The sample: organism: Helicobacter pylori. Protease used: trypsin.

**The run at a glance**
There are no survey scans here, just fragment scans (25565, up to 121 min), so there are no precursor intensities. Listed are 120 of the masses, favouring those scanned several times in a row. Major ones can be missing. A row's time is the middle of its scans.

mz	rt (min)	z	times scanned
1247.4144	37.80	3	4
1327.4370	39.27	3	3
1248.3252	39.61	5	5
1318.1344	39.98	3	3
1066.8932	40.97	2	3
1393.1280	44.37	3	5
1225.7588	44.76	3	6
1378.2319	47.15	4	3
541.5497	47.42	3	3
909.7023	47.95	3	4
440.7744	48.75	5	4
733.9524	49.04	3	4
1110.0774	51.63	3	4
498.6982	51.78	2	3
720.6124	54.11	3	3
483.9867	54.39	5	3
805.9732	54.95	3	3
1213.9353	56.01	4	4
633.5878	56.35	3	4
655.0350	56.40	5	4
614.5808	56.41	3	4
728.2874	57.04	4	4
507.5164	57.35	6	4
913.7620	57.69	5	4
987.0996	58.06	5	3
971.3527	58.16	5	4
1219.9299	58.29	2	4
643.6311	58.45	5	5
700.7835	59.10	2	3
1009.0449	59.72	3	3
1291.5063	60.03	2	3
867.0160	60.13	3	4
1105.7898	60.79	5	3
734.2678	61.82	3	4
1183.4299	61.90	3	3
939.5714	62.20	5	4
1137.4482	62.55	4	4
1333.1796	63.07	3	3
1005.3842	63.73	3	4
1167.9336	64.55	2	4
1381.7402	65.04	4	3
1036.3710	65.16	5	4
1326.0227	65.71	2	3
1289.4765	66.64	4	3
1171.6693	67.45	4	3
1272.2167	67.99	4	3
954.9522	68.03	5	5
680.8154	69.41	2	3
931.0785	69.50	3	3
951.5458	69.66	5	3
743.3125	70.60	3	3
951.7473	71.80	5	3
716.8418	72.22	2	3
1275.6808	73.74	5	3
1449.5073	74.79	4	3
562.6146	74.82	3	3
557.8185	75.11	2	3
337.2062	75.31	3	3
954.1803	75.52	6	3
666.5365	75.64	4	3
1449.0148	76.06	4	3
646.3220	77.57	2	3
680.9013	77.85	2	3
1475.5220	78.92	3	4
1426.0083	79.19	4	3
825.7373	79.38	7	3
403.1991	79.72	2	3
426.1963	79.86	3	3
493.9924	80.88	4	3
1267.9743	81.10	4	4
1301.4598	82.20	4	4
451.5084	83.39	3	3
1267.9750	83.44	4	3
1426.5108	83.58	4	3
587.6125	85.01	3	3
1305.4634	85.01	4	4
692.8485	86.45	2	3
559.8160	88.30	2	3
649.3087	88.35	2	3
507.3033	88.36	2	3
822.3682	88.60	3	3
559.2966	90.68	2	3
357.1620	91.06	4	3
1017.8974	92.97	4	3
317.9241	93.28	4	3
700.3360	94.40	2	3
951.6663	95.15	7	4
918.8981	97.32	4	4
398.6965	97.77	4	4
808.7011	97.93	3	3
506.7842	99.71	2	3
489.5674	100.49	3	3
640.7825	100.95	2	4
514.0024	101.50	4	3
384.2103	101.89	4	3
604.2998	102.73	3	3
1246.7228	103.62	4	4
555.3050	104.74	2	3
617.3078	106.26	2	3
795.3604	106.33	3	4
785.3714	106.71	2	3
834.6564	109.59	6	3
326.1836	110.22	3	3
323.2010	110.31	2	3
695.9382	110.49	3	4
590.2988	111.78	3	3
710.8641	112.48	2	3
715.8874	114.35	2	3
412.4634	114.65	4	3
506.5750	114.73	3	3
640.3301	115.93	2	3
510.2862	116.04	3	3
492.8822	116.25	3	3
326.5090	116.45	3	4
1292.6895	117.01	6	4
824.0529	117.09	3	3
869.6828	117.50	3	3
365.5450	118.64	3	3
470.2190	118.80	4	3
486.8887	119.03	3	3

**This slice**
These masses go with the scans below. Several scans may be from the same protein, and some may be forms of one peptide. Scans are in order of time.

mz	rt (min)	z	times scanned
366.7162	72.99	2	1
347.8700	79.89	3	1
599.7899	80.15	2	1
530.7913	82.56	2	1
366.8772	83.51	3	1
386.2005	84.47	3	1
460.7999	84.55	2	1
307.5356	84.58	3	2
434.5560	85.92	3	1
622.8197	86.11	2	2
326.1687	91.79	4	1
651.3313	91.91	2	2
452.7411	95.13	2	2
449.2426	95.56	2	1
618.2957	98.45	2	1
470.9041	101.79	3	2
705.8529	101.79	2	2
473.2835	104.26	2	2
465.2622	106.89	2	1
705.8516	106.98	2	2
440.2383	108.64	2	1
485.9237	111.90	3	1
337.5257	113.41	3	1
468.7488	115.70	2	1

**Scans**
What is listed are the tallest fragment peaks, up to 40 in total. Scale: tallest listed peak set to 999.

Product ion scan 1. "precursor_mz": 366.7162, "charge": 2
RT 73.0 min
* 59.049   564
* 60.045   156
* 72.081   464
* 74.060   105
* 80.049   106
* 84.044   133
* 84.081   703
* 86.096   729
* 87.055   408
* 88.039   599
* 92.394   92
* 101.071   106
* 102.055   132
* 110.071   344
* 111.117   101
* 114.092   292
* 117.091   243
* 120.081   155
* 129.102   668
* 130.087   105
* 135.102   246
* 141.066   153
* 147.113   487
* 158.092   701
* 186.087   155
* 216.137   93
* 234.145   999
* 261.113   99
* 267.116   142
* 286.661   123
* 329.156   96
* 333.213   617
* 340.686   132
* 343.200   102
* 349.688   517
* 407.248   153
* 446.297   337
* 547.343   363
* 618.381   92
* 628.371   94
Potential peptides:
1. NATIVSK | very high
From: L-glutamate gamma-semialdehyde dehydrogenase (F7218_02085, A0A7K1NZN3)
Peaks accounted for:
mz,ion
60.045,imm S
72.081,imm V
74.060,imm T
84.081,imm K-NH3
86.096,imm L/I
87.055,a1
129.102,y1-H2O
130.087,y1-NH3
147.113,y1
158.092,a2
186.087,b2
216.137,y2-H2O
234.145,y2
333.213,y3
446.297,y4
547.343,y5
618.381,y6

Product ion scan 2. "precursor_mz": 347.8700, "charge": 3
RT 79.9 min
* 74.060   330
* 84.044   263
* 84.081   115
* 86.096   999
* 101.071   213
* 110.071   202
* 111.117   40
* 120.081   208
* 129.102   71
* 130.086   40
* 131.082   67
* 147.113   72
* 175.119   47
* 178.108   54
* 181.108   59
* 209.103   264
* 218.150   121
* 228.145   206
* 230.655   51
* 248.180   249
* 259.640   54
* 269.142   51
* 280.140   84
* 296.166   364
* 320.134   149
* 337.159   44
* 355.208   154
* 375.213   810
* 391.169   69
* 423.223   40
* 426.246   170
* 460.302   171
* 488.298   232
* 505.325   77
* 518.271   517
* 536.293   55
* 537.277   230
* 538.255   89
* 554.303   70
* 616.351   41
Potential peptides:
1. RAFIQAHAK | very high
From: DNA gyrase subunit B (gyrB, P55992)
Peaks accounted for:
mz,ion
74.060,y1^2
84.044,imm Q-NH3
84.081,imm K-NH3
86.096,imm L/I
101.071,imm Q
110.071,imm H
120.081,imm F
129.102,y1-H2O
130.086,y1-NH3
147.113,y1
178.108,y3^2
181.108,internal AH-CO
209.103,internal AH
218.150,y2
228.145,b2
269.142,y5-NH3^2
280.140,internal AHA
337.159,internal QAH
355.208,y3
375.213,b3
426.246,y4
460.302,a4
488.298,b4
537.277,y5-NH3
554.303,y5
616.351,b5

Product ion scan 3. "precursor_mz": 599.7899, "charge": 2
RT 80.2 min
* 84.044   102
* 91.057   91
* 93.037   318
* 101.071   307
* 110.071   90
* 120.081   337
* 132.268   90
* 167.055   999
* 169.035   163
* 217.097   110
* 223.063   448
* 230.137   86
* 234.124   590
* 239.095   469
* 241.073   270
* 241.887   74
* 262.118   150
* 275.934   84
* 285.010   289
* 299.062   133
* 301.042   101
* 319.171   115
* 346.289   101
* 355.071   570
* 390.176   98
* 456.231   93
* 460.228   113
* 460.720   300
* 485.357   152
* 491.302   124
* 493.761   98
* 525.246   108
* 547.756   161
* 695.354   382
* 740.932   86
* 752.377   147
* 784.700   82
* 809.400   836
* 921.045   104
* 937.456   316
Potential peptides:
1. NFQGGPAAHGSR | very high
From: Large ribosomal subunit protein uL3 (rplC, P56031)
Peaks accounted for:
mz,ion
84.044,imm Q-NH3
101.071,imm Q
110.071,imm H
120.081,imm F
234.124,a2
262.118,b2
319.171,y3
390.176,b3
456.231,y4
460.228,y10-H2O^2
460.720,y10-NH3^2
695.354,y7
752.377,y8
809.400,y9
937.456,y10

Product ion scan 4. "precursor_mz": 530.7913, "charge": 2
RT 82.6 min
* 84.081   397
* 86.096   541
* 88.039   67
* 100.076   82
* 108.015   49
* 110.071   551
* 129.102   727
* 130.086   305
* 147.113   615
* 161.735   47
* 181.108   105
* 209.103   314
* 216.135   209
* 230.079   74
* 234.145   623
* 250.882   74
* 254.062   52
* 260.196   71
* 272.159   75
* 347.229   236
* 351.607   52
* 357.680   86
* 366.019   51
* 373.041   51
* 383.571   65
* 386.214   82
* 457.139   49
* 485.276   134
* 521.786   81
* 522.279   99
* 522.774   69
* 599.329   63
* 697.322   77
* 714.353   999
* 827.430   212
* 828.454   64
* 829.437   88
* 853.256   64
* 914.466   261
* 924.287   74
Potential peptides:
1. RSAAVNDLSK | very high
From: Cag pathogenicity island protein (cagA, Q9RF16)
Peaks accounted for:
mz,ion
84.081,imm K-NH3
86.096,imm L/I
88.039,imm D
129.102,y1-H2O
130.086,y1-NH3
147.113,y1
216.135,y2-H2O
230.079,internal ND
234.145,y2
347.229,y3
357.680,b7^2
386.214,b4
521.786,precursor-H2O^2
522.279,precursor-NH3^2
599.329,b6
697.322,b7-NH3
714.353,b7
827.430,b8
914.466,b9

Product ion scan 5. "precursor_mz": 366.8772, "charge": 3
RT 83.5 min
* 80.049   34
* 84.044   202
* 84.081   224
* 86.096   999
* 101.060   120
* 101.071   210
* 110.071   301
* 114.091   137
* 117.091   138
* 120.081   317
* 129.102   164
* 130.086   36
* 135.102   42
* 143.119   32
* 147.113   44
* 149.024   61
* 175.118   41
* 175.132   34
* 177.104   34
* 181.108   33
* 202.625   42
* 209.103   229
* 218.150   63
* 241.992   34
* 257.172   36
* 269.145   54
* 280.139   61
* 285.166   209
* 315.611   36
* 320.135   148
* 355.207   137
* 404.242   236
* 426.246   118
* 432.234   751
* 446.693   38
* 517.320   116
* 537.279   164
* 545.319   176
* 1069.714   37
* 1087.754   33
Relative to scan 2, this peptide measures about 57.02 Da heavier. Recurring here: scan 2's y1, y2, y3 and y4. Shifted by that mass: that scan's b2 to 285.166, b3 to 432.234, b4 to 545.319.
Potential peptides:
1. (cam)-RAFIQAHAK | moderate
From: DNA gyrase subunit B (gyrB, P55992), if the peptide is right
Peaks accounted for:
mz,ion
84.044,imm Q-NH3
84.081,imm K-NH3
86.096,imm L/I
101.071,imm Q
110.071,imm H
120.081,imm F
129.102,y1-H2O
130.086,y1-NH3
147.113,y1
181.108,internal AH-CO
209.103,internal AH
218.150,y2
257.172,a2
269.145,y5-NH3^2
280.139,internal AHA
285.166,b2
355.207,y3
404.242,a3
426.246,y4
432.234,b3
517.320,a4
537.279,y5-NH3
545.319,b4

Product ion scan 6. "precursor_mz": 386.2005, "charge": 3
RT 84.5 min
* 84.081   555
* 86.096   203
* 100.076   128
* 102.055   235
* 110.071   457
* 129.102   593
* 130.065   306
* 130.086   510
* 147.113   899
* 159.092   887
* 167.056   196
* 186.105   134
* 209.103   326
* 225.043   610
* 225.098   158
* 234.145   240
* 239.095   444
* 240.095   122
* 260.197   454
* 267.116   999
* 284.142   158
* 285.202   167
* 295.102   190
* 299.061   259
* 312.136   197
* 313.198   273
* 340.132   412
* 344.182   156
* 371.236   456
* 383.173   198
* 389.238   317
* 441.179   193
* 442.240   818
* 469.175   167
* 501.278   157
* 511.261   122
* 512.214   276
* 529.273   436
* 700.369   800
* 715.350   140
Potential peptides:
1. (cam)-RVESWAHSK | moderate
From: Fumarate reductase iron-sulfur subunit (HGK51_00885, A0A086RSG6), if the peptide is right
Peaks accounted for:
mz,ion
84.081,imm K-NH3
102.055,imm E
110.071,imm H
129.102,y1-H2O
130.086,y1-NH3
147.113,y1
159.092,imm W
186.105,y3^2
234.145,y2
285.202,a2
313.198,b2
442.240,b3
501.278,a4
511.261,b4-H2O
529.273,b4
715.350,b5

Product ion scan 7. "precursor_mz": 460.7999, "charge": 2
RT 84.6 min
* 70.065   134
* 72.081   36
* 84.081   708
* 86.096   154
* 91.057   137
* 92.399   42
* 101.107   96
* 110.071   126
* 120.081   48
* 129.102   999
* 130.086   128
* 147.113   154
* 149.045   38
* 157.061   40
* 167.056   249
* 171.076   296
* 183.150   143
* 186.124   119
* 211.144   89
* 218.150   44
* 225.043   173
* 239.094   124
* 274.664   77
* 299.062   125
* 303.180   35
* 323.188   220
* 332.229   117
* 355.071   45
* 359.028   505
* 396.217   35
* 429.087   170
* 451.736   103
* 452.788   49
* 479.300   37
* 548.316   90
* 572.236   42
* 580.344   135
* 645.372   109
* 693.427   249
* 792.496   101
Potential peptides:
1. KVITFK(cam)K | high
From: Large ribosomal subunit protein bL21 (rplU, P56046)
Peaks accounted for:
mz,ion
72.081,imm V
84.081,imm K-NH3
86.096,imm L/I
101.107,a1
120.081,imm F
129.102,y1-H2O
130.086,y1-NH3
147.113,y1
211.144,b2-NH3
332.229,y2
479.300,y3
580.344,y4
693.427,y5
792.496,y6

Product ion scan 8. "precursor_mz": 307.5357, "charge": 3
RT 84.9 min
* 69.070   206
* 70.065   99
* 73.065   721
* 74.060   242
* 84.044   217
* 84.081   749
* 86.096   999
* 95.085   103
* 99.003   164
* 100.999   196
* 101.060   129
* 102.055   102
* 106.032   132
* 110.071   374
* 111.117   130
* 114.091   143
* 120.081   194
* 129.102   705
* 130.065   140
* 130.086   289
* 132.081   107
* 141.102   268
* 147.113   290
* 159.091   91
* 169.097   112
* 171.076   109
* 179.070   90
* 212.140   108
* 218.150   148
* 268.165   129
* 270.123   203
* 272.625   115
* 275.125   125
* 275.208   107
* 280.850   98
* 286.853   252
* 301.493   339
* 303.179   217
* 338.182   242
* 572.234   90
Potential peptides: unknown

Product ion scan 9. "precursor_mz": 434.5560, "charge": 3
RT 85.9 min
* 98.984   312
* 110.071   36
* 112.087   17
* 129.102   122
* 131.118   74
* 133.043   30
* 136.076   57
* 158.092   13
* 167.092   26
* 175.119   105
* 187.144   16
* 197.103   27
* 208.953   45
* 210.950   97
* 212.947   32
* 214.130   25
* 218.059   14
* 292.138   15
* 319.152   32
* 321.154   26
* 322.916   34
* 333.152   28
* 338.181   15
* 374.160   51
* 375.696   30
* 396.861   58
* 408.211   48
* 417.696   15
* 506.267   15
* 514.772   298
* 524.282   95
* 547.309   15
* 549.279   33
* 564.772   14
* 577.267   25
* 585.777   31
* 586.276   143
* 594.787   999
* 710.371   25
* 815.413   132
Potential peptides:
1. IC(cam)GRPH(cam)SVYR | moderate
From: Small ribosomal subunit protein uS14 (rpsZ, P56021), if the peptide is right
Peaks accounted for:
mz,ion
110.071,imm H
112.087,imm R-NH3
133.043,imm C(cam)
136.076,imm Y
158.092,y1-NH3
175.119,y1
214.130,internal GR
218.059,internal C(cam)G
292.138,internal PH(cam)
321.154,y2-NH3
338.181,y2
374.160,internal C(cam)GR
396.861,y9^3
408.211,y6^2
506.267,y4-H2O
514.772,y8^2
524.282,y4
585.777,y9-H2O^2
586.276,y9-NH3^2
594.787,y9^2
815.413,y6

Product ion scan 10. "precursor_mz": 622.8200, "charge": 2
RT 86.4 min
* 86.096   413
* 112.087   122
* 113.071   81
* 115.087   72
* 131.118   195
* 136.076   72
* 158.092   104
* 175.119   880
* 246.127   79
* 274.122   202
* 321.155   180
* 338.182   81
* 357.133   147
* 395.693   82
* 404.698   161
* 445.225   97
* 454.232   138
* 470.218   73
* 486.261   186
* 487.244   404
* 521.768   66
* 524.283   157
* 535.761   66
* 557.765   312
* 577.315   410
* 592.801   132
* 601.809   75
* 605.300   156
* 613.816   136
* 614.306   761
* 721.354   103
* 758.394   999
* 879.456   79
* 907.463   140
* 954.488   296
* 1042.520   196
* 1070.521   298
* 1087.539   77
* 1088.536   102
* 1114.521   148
Potential peptides:
1. IC(cam)GRPHSVYR | very high
From: Small ribosomal subunit protein uS14 (rpsZ, P56021)
Peaks accounted for:
mz,ion
86.096,imm L/I
112.087,imm R-NH3
136.076,imm Y
158.092,y1-NH3
175.119,y1
246.127,a2
274.122,b2
321.155,y2-NH3
338.182,y2
395.693,b7-H2O^2
404.698,b7^2
445.225,b8-H2O^2
454.232,b8^2
470.218,b4-NH3
486.261,y8^2
487.244,b4
524.283,y4
535.761,b9^2
557.765,y9-NH3^2
613.816,precursor-H2O^2
614.306,precursor-NH3^2
721.354,b6
758.394,y6
879.456,a8
907.463,b8
954.488,y8-NH3
1042.520,a9
1070.521,b9
1114.521,y9-NH3

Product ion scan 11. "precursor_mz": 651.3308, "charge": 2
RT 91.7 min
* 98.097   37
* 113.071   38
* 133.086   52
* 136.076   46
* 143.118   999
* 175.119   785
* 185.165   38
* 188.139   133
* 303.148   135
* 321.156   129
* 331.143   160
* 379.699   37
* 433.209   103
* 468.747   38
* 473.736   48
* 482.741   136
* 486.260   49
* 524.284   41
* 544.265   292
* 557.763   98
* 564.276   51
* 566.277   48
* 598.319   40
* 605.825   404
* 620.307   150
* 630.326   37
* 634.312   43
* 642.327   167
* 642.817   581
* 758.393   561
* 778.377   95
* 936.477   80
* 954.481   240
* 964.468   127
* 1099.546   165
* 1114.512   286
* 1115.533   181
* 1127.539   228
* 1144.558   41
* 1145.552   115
Against scan 10, the neutral mass is about 57.02 Da heavier. Recurring here: that scan's y1, y4, y6 and y8^2. Shifted by that mass, divided by the ion's charge: scan 10's b2 to 331.143, b4 to 544.265, b6 to 778.377, b7^2 to 433.209, b8 to 964.468.
Potential peptides:
1. (cam)-IC(cam)GRPHSVYR | moderate
From: Small ribosomal subunit protein uS14 (rpsZ, P56021), if the peptide is right
Peaks accounted for:
mz,ion
136.076,imm Y
143.118,a1
175.119,y1
303.148,a2
321.156,y2-NH3
331.143,b2
379.699,y6^2
433.209,b7^2
473.736,b8-H2O^2
482.741,b8^2
486.260,y8^2
524.284,y4
544.265,b4
557.763,y9-NH3^2
564.276,b9^2
566.277,y9^2
642.327,precursor-H2O^2
642.817,precursor-NH3^2
758.393,y6
778.377,b6
936.477,a8
954.481,y8-NH3
964.468,b8
1099.546,a9
1114.512,y9-NH3
1127.539,b9

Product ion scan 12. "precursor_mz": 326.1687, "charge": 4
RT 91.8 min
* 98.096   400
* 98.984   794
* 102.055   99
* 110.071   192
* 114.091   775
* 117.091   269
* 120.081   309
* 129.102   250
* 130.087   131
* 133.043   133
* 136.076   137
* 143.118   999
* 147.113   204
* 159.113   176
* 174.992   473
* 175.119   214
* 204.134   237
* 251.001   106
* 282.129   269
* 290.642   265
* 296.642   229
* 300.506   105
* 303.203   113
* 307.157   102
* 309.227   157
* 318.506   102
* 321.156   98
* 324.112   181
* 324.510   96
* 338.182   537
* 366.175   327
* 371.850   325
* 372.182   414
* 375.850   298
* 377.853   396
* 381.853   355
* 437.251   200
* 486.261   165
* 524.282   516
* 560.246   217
Relative to scan 10, this peptide measures about 57.02 Da heavier. The peaks in common include scan 10's y1, y2 and y4.
Potential peptides:
1. IC(cam)GRPH(cam)SVYR | low
2. (cam)-IC(cam)GRPHSVYR | very low
Too few site-determining ions to place the modification firmly.
From: Small ribosomal subunit protein uS14 (rpsZ, P56021)
Peaks accounted for under the best match:
mz,ion
110.071,imm H
133.043,imm C(cam)
136.076,imm Y
175.119,y1
321.156,y2-NH3
324.510,y7^3
338.182,y2
437.251,y3
486.261,y7^2
524.282,y4

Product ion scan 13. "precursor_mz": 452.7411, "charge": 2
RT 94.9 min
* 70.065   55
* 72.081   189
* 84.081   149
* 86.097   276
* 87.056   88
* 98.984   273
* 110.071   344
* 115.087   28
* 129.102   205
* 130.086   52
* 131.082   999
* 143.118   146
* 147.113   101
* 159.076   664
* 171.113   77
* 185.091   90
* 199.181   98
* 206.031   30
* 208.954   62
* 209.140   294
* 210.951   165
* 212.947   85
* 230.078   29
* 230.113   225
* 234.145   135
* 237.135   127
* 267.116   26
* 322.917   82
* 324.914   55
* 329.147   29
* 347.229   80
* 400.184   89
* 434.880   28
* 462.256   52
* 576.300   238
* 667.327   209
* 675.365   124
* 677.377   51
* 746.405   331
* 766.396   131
Relative to scan 4, this peptide measures about 156.10 Da lighter. Shared peaks include scan 4's y1, y2 and y3. Shifted by that mass: that scan's b4 to 230.113 (b3 here).
Potential peptides:
1. SAAVNDLSK | very high
From: Cag pathogenicity island protein (cagA, Q9RF16)
Peaks accounted for:
mz,ion
72.081,imm V
84.081,imm K-NH3
86.097,imm L/I
87.056,imm N
129.102,y1-H2O
130.086,y1-NH3
131.082,a2
143.118,internal AV-CO
147.113,y1
159.076,b2
171.113,internal AV
230.078,internal ND
230.113,b3
234.145,y2
329.147,internal VND
347.229,y3
400.184,internal AVND
462.256,y4
576.300,y5
675.365,y6
746.405,y7

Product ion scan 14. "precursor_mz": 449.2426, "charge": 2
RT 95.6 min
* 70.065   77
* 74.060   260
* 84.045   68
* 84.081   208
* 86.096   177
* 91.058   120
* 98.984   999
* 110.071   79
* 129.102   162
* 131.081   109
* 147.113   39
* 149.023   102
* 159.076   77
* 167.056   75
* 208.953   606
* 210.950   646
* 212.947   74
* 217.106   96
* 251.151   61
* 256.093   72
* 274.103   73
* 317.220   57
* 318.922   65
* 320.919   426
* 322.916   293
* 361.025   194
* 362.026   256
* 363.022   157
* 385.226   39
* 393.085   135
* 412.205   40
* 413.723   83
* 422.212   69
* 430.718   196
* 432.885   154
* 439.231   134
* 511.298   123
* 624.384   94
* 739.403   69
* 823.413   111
Potential peptides:
1. ASDLGH(cam)LK | very low
From: Biotin carboxyl carrier protein of acetyl-CoA carboxylase (accB, A0A4Y4XBF6), if the peptide is right
Peaks accounted for:
mz,ion
84.081,imm K-NH3
86.096,imm L/I
110.071,imm H
129.102,y1-H2O
131.081,a2
147.113,y1
159.076,b2
256.093,b3-H2O
274.103,b3
413.723,y7^2
511.298,y4
624.384,y5
739.403,y6

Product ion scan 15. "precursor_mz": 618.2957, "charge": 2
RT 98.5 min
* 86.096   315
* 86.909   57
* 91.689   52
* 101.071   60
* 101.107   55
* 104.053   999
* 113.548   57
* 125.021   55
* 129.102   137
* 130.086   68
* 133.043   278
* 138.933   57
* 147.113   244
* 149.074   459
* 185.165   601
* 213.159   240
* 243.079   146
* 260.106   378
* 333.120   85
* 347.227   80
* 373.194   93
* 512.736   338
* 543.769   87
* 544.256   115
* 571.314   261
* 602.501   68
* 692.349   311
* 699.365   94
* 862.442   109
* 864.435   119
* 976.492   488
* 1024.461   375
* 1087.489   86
Potential peptides:
1. MQNYQSHSIK | very high
From: DNA gyrase subunit B (gyrB, P55992)
Peaks accounted for:
mz,ion
86.096,imm L/I
101.071,imm Q
101.107,imm K
104.053,imm M
129.102,y1-H2O
130.086,y1-NH3
147.113,y1
243.079,b2-NH3
260.106,b2
347.227,y3
543.769,y9-H2O^2
544.256,y9-NH3^2
571.314,y5
699.365,y6
862.442,y7
976.492,y8

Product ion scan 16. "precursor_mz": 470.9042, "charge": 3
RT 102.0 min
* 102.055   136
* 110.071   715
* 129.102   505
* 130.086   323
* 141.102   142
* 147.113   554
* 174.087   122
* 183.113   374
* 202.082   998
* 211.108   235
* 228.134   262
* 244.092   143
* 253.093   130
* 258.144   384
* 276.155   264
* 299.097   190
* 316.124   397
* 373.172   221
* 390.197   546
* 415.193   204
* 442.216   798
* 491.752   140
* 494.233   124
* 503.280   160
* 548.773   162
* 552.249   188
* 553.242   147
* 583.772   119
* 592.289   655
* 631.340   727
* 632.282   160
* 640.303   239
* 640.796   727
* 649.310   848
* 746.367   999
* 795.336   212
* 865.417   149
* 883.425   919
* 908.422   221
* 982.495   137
Potential peptides:
1. INSNVHN(deam)GAINEK | very high
From: a variant or close relative of Cag pathogenicity island protein (cagA, Q9RF16)
Peaks accounted for:
mz,ion
102.055,imm E
110.071,imm H
129.102,y1-H2O
130.086,y1-NH3
147.113,y1
174.087,internal NS-CO
202.082,internal NS
211.108,b2-NH3
228.134,b2
244.092,internal NE
253.093,internal HN(deam)
258.144,y2-H2O
276.155,y2
316.124,internal NSN
373.172,y3-NH3
390.197,y3
415.193,internal NSNV
442.216,y8^2
491.752,y9^2
503.280,y4
548.773,y10^2
583.772,y11-NH3^2
592.289,y11^2
631.340,y6
640.303,y12-H2O^2
640.796,y12-NH3^2
649.310,y12^2
746.367,y7
865.417,y8-H2O
883.425,y8
908.422,b9
982.495,y9

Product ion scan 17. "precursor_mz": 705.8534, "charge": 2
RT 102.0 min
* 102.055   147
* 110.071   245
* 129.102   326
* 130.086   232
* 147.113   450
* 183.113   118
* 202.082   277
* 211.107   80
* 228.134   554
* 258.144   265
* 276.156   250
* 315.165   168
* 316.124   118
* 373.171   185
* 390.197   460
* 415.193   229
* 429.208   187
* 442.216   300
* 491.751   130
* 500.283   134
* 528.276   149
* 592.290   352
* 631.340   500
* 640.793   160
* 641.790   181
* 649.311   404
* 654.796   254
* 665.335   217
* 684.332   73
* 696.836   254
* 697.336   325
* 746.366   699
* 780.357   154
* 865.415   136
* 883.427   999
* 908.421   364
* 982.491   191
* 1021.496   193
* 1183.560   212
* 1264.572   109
The same neutral mass as scan 16, in a different charge state and at about the same time. The peaks in common include that scan's y6, y7, y8, y8^2, y9, y9^2, y11^2 and y12^2.
Potential peptides:
1. INSNVHN(deam)GAINEK | very high
From: a variant or close relative of Cag pathogenicity island protein (cagA, Q9RF16)
Peaks accounted for:
mz,ion
102.055,imm E
110.071,imm H
129.102,y1-H2O
130.086,y1-NH3
147.113,y1
202.082,internal NS
211.107,b2-NH3
228.134,b2
258.144,y2-H2O
276.156,y2
315.165,b3
316.124,internal NSN
373.171,y3-NH3
390.197,y3
415.193,internal NSNV
429.208,b4
442.216,y8^2
491.751,y9^2
500.283,a5
528.276,b5
592.290,y11^2
631.340,y6
640.793,y12-NH3^2
649.311,y12^2
665.335,b6
697.336,precursor-NH3^2
746.366,y7
780.357,b7
865.415,y8-H2O
883.427,y8
908.421,b9
982.491,y9
1021.496,b10
1183.560,y11

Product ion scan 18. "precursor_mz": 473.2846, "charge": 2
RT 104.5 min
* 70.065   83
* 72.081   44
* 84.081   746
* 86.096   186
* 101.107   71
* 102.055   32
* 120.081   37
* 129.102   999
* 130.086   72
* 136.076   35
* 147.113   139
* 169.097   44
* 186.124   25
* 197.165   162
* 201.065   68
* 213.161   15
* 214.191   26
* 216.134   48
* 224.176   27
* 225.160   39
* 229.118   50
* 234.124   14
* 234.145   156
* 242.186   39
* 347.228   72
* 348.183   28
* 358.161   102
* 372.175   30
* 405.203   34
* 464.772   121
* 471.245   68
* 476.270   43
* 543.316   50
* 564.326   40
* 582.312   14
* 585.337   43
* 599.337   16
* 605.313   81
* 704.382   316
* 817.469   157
Potential peptides:
1. KIVEEISK | very high
From: ABC transporter ATP-binding protein (B0X64_01035, A0A2A6S7Y6)
Peaks accounted for:
mz,ion
72.081,imm V
84.081,imm K-NH3
86.096,imm L/I
101.107,a1
102.055,imm E
129.102,y1-H2O
130.086,y1-NH3
147.113,y1
214.191,a2
216.134,y2-H2O
224.176,b2-H2O
225.160,b2-NH3
234.145,y2
242.186,b2
347.228,y3
358.161,internal VEE
372.175,internal EEI
464.772,precursor-NH3^2
471.245,internal IVEE
476.270,y4
582.312,b5-NH3
599.337,b5
605.313,y5
704.382,y6
817.469,y7

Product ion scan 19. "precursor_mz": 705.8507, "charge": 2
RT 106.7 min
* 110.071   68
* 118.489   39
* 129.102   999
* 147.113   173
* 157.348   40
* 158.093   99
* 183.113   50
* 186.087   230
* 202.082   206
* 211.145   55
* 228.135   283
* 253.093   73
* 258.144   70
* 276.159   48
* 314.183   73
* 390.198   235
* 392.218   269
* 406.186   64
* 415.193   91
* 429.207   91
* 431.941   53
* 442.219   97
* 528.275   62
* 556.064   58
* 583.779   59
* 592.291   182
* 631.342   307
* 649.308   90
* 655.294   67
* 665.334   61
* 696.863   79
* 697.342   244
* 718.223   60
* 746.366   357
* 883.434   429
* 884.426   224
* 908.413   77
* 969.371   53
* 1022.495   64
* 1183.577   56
The same neutral mass as scan 16, in a different charge state, but 5 min later. The peaks in common include that scan's y2, y3, y6, y7, y8, y8^2, y11^2 and y12^2.
Potential peptides:
1. INSNVHN(deam)GAINEK | very high
From: a variant or close relative of Cag pathogenicity island protein (cagA, Q9RF16)
Peaks accounted for:
mz,ion
110.071,imm H
129.102,y1-H2O
147.113,y1
202.082,internal NS
228.135,b2
253.093,internal HN(deam)
258.144,y2-H2O
276.159,y2
390.198,y3
415.193,internal NSNV
429.207,b4
442.219,y8^2
528.275,b5
583.779,y11-NH3^2
592.291,y11^2
631.342,y6
649.308,y12^2
665.334,b6
697.342,precursor-NH3^2
746.366,y7
883.434,y8
908.413,b9
1183.577,y11

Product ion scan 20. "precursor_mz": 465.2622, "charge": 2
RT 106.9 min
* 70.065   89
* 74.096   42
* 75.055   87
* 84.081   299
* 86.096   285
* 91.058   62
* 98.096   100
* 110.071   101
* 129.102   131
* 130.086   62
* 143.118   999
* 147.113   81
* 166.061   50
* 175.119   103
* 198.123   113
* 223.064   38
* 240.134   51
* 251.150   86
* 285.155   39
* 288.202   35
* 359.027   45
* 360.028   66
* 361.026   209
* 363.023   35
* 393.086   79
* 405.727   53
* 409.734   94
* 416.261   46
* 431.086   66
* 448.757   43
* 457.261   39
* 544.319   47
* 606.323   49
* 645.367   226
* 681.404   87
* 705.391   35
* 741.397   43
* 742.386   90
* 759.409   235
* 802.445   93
Potential peptides:
1. (cam)-INTQQIR | high
From: Cag pathogenicity island protein (cagA, Q9RF16)
Peaks accounted for:
mz,ion
86.096,imm L/I
143.118,a1
175.119,y1
285.155,b2
288.202,y2
416.261,y3
544.319,y4
645.367,y5
741.397,y6-H2O
742.386,y6-NH3
759.409,y6

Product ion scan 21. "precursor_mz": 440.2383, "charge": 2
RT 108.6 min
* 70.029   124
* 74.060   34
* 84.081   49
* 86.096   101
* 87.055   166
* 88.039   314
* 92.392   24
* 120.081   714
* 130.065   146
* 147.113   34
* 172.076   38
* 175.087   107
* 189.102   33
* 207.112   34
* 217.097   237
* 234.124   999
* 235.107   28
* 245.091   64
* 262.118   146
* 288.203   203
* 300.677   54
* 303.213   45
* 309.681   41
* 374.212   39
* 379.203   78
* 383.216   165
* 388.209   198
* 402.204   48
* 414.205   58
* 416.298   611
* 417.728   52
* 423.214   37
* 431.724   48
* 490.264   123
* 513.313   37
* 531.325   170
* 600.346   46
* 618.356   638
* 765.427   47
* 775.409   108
Potential peptides:
1. NFSDIRK | very high
From: Cag pathogenicity island protein (cagA, Q9RF16)
Peaks accounted for:
mz,ion
84.081,imm K-NH3
86.096,imm L/I
87.055,a1
88.039,imm D
120.081,imm F
147.113,y1
207.112,internal FS-CO
217.097,internal FS-H2O
234.124,a2
235.107,internal FS
245.091,b2-NH3
262.118,b2
300.677,y5-H2O^2
303.213,y2
309.681,y5^2
374.212,y6-H2O^2
383.216,y6^2
416.298,y3
431.724,precursor-NH3^2
513.313,y4-H2O
531.325,y4
600.346,y5-H2O
618.356,y5
765.427,y6

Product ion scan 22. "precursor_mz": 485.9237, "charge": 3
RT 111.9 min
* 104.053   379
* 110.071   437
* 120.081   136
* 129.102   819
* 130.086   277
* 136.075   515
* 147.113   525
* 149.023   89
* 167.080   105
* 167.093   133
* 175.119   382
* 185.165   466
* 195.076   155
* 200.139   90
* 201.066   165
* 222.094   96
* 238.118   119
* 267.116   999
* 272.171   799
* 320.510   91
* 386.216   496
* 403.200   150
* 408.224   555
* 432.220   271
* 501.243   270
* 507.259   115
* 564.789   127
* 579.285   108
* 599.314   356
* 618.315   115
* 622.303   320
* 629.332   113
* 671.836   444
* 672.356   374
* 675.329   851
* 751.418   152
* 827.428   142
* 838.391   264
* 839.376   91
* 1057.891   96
Potential peptides:
1. LVDRDIDKDNPR | very high
From: 4-hydroxybenzoate polyprenyltransferase (C2842_07055, A0AAC8N3B1)
Peaks accounted for:
mz,ion
175.119,y1
185.165,a2
272.171,y2
386.216,y3
501.243,y4
564.789,y9^2
599.314,b5
622.303,y10^2
629.332,y5
671.836,y11^2
827.428,b7

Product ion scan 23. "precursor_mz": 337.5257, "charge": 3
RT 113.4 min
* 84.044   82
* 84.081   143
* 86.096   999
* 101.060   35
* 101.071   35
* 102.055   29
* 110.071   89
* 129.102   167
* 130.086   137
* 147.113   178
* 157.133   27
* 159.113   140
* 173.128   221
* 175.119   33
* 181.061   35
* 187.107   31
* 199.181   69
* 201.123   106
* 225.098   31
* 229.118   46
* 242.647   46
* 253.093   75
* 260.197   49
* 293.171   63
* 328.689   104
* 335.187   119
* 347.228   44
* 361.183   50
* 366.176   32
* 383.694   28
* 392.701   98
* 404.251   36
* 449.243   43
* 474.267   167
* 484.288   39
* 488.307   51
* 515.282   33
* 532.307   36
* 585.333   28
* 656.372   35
Potential peptides:
1. LLDHQGSLK | very high
From: ABC transporter permease (HK440_00315, A0AAE7AQY8)
Peaks accounted for:
mz,ion
84.044,imm Q-NH3
84.081,imm K-NH3
86.096,imm L/I
101.071,imm Q
110.071,imm H
129.102,y1-H2O
130.086,y1-NH3
147.113,y1
173.128,internal SL-CO
199.181,a2
201.123,internal SL
225.098,internal DH-CO
229.118,internal LD
253.093,internal DH
260.197,y2
335.187,y6^2
347.228,y3
366.176,internal LDH
383.694,y7-H2O^2
392.701,y7^2
404.251,y4
449.243,y8^2
515.282,y5-NH3
532.307,y5

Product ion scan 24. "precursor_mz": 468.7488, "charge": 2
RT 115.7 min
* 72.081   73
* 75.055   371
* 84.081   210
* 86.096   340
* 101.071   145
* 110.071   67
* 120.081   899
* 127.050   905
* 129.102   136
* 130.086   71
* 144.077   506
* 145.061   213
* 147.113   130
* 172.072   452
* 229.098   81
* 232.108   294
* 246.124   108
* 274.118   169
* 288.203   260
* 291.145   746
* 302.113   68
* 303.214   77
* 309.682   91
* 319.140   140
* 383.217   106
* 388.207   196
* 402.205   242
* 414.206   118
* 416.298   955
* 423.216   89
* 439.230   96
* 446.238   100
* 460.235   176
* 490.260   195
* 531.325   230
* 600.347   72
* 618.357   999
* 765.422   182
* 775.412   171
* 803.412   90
Compared with scan 21, the neutral mass is about 57.02 Da heavier. Shared peaks include scan 21's y1, y2, y3, y4, y5, y5^2, y6 and y6^2. Moved by the same mass: that scan's b2 to 319.140.
Potential peptides:
1. (cam)-NFSDIRK | moderate
From: Cag pathogenicity island protein (cagA, Q9RF16), if the peptide is right
Peaks accounted for:
mz,ion
84.081,imm K-NH3
86.096,imm L/I
120.081,imm F
129.102,y1-H2O
130.086,y1-NH3
144.077,a1
147.113,y1
172.072,b1
291.145,a2
302.113,b2-NH3
303.214,y2
309.682,y5^2
319.140,b2
383.217,y6^2
416.298,y3
460.235,precursor-NH3^2
531.325,y4
600.347,y5-H2O
618.357,y5
765.422,y6

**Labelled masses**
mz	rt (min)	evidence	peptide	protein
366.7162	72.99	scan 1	NATIVSK	L-glutamate gamma-semialdehyde dehydrogenase (A0A7K1NZN3)
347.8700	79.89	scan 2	RAFIQAHAK	gyrB
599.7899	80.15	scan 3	NFQGGPAAHGSR	rplC
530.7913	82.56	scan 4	RSAAVNDLSK	cagA
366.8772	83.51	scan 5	(cam)-RAFIQAHAK (uncertain)	gyrB, if the peptide is right
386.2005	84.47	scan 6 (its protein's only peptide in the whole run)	(cam)-RVESWAHSK (uncertain)	Fumarate reductase iron-sulfur subunit (A0A086RSG6), if the peptide is right (rests on one peptide)
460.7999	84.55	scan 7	KVITFK(cam)K	rplU
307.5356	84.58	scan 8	unassigned	-
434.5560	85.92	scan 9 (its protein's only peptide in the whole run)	IC(cam)GRPH(cam)SVYR (uncertain)	rpsZ, if the peptide is right (rests on one peptide)
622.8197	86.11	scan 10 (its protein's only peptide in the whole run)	IC(cam)GRPHSVYR	rpsZ (rests on one peptide)
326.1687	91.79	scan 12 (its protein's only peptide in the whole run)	IC(cam)GRPH(cam)SVYR (site uncertain)	rpsZ (rests on one peptide)
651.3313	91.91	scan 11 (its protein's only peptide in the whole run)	(cam)-IC(cam)GRPHSVYR (uncertain)	rpsZ, if the peptide is right (rests on one peptide)
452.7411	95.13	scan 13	SAAVNDLSK	cagA
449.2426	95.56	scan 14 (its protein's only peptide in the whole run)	ASDLGH(cam)LK (only a guess)	accB, if the peptide is right (rests on one peptide)
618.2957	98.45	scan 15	MQNYQSHSIK	gyrB
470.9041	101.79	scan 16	INSNVHN(deam)GAINEK	a variant or close relative of cagA
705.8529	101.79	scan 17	INSNVHN(deam)GAINEK	a variant or close relative of cagA
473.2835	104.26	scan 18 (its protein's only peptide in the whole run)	KIVEEISK	ABC transporter ATP-binding protein (A0A2A6S7Y6) (rests on one peptide)
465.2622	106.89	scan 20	(cam)-INTQQIR	cagA
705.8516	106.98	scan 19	INSNVHN(deam)GAINEK	a variant or close relative of cagA
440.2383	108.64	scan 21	NFSDIRK	cagA
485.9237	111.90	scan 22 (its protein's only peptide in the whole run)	LVDRDIDKDNPR	4-hydroxybenzoate polyprenyltransferase (A0AAC8N3B1) (rests on one peptide)
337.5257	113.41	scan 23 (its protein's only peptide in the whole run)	LLDHQGSLK	ABC transporter permease (A0AAE7AQY8) (rests on one peptide)
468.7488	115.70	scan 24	(cam)-NFSDIRK (uncertain)	cagA, if the peptide is right

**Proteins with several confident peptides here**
- Scans 2 and 15: 2 peptides of DNA gyrase subunit B (gyrB, P55992). These scans cover residues 1-10 and 758-766 of its 773 residues. Scan 5 may belong here too.
- Scans 4, 13, 16, 17, 19, 20 and 21: 5 peptides of Cag pathogenicity island protein (cagA, Q9RF16) or of its close relatives. Scan 24 may belong here too.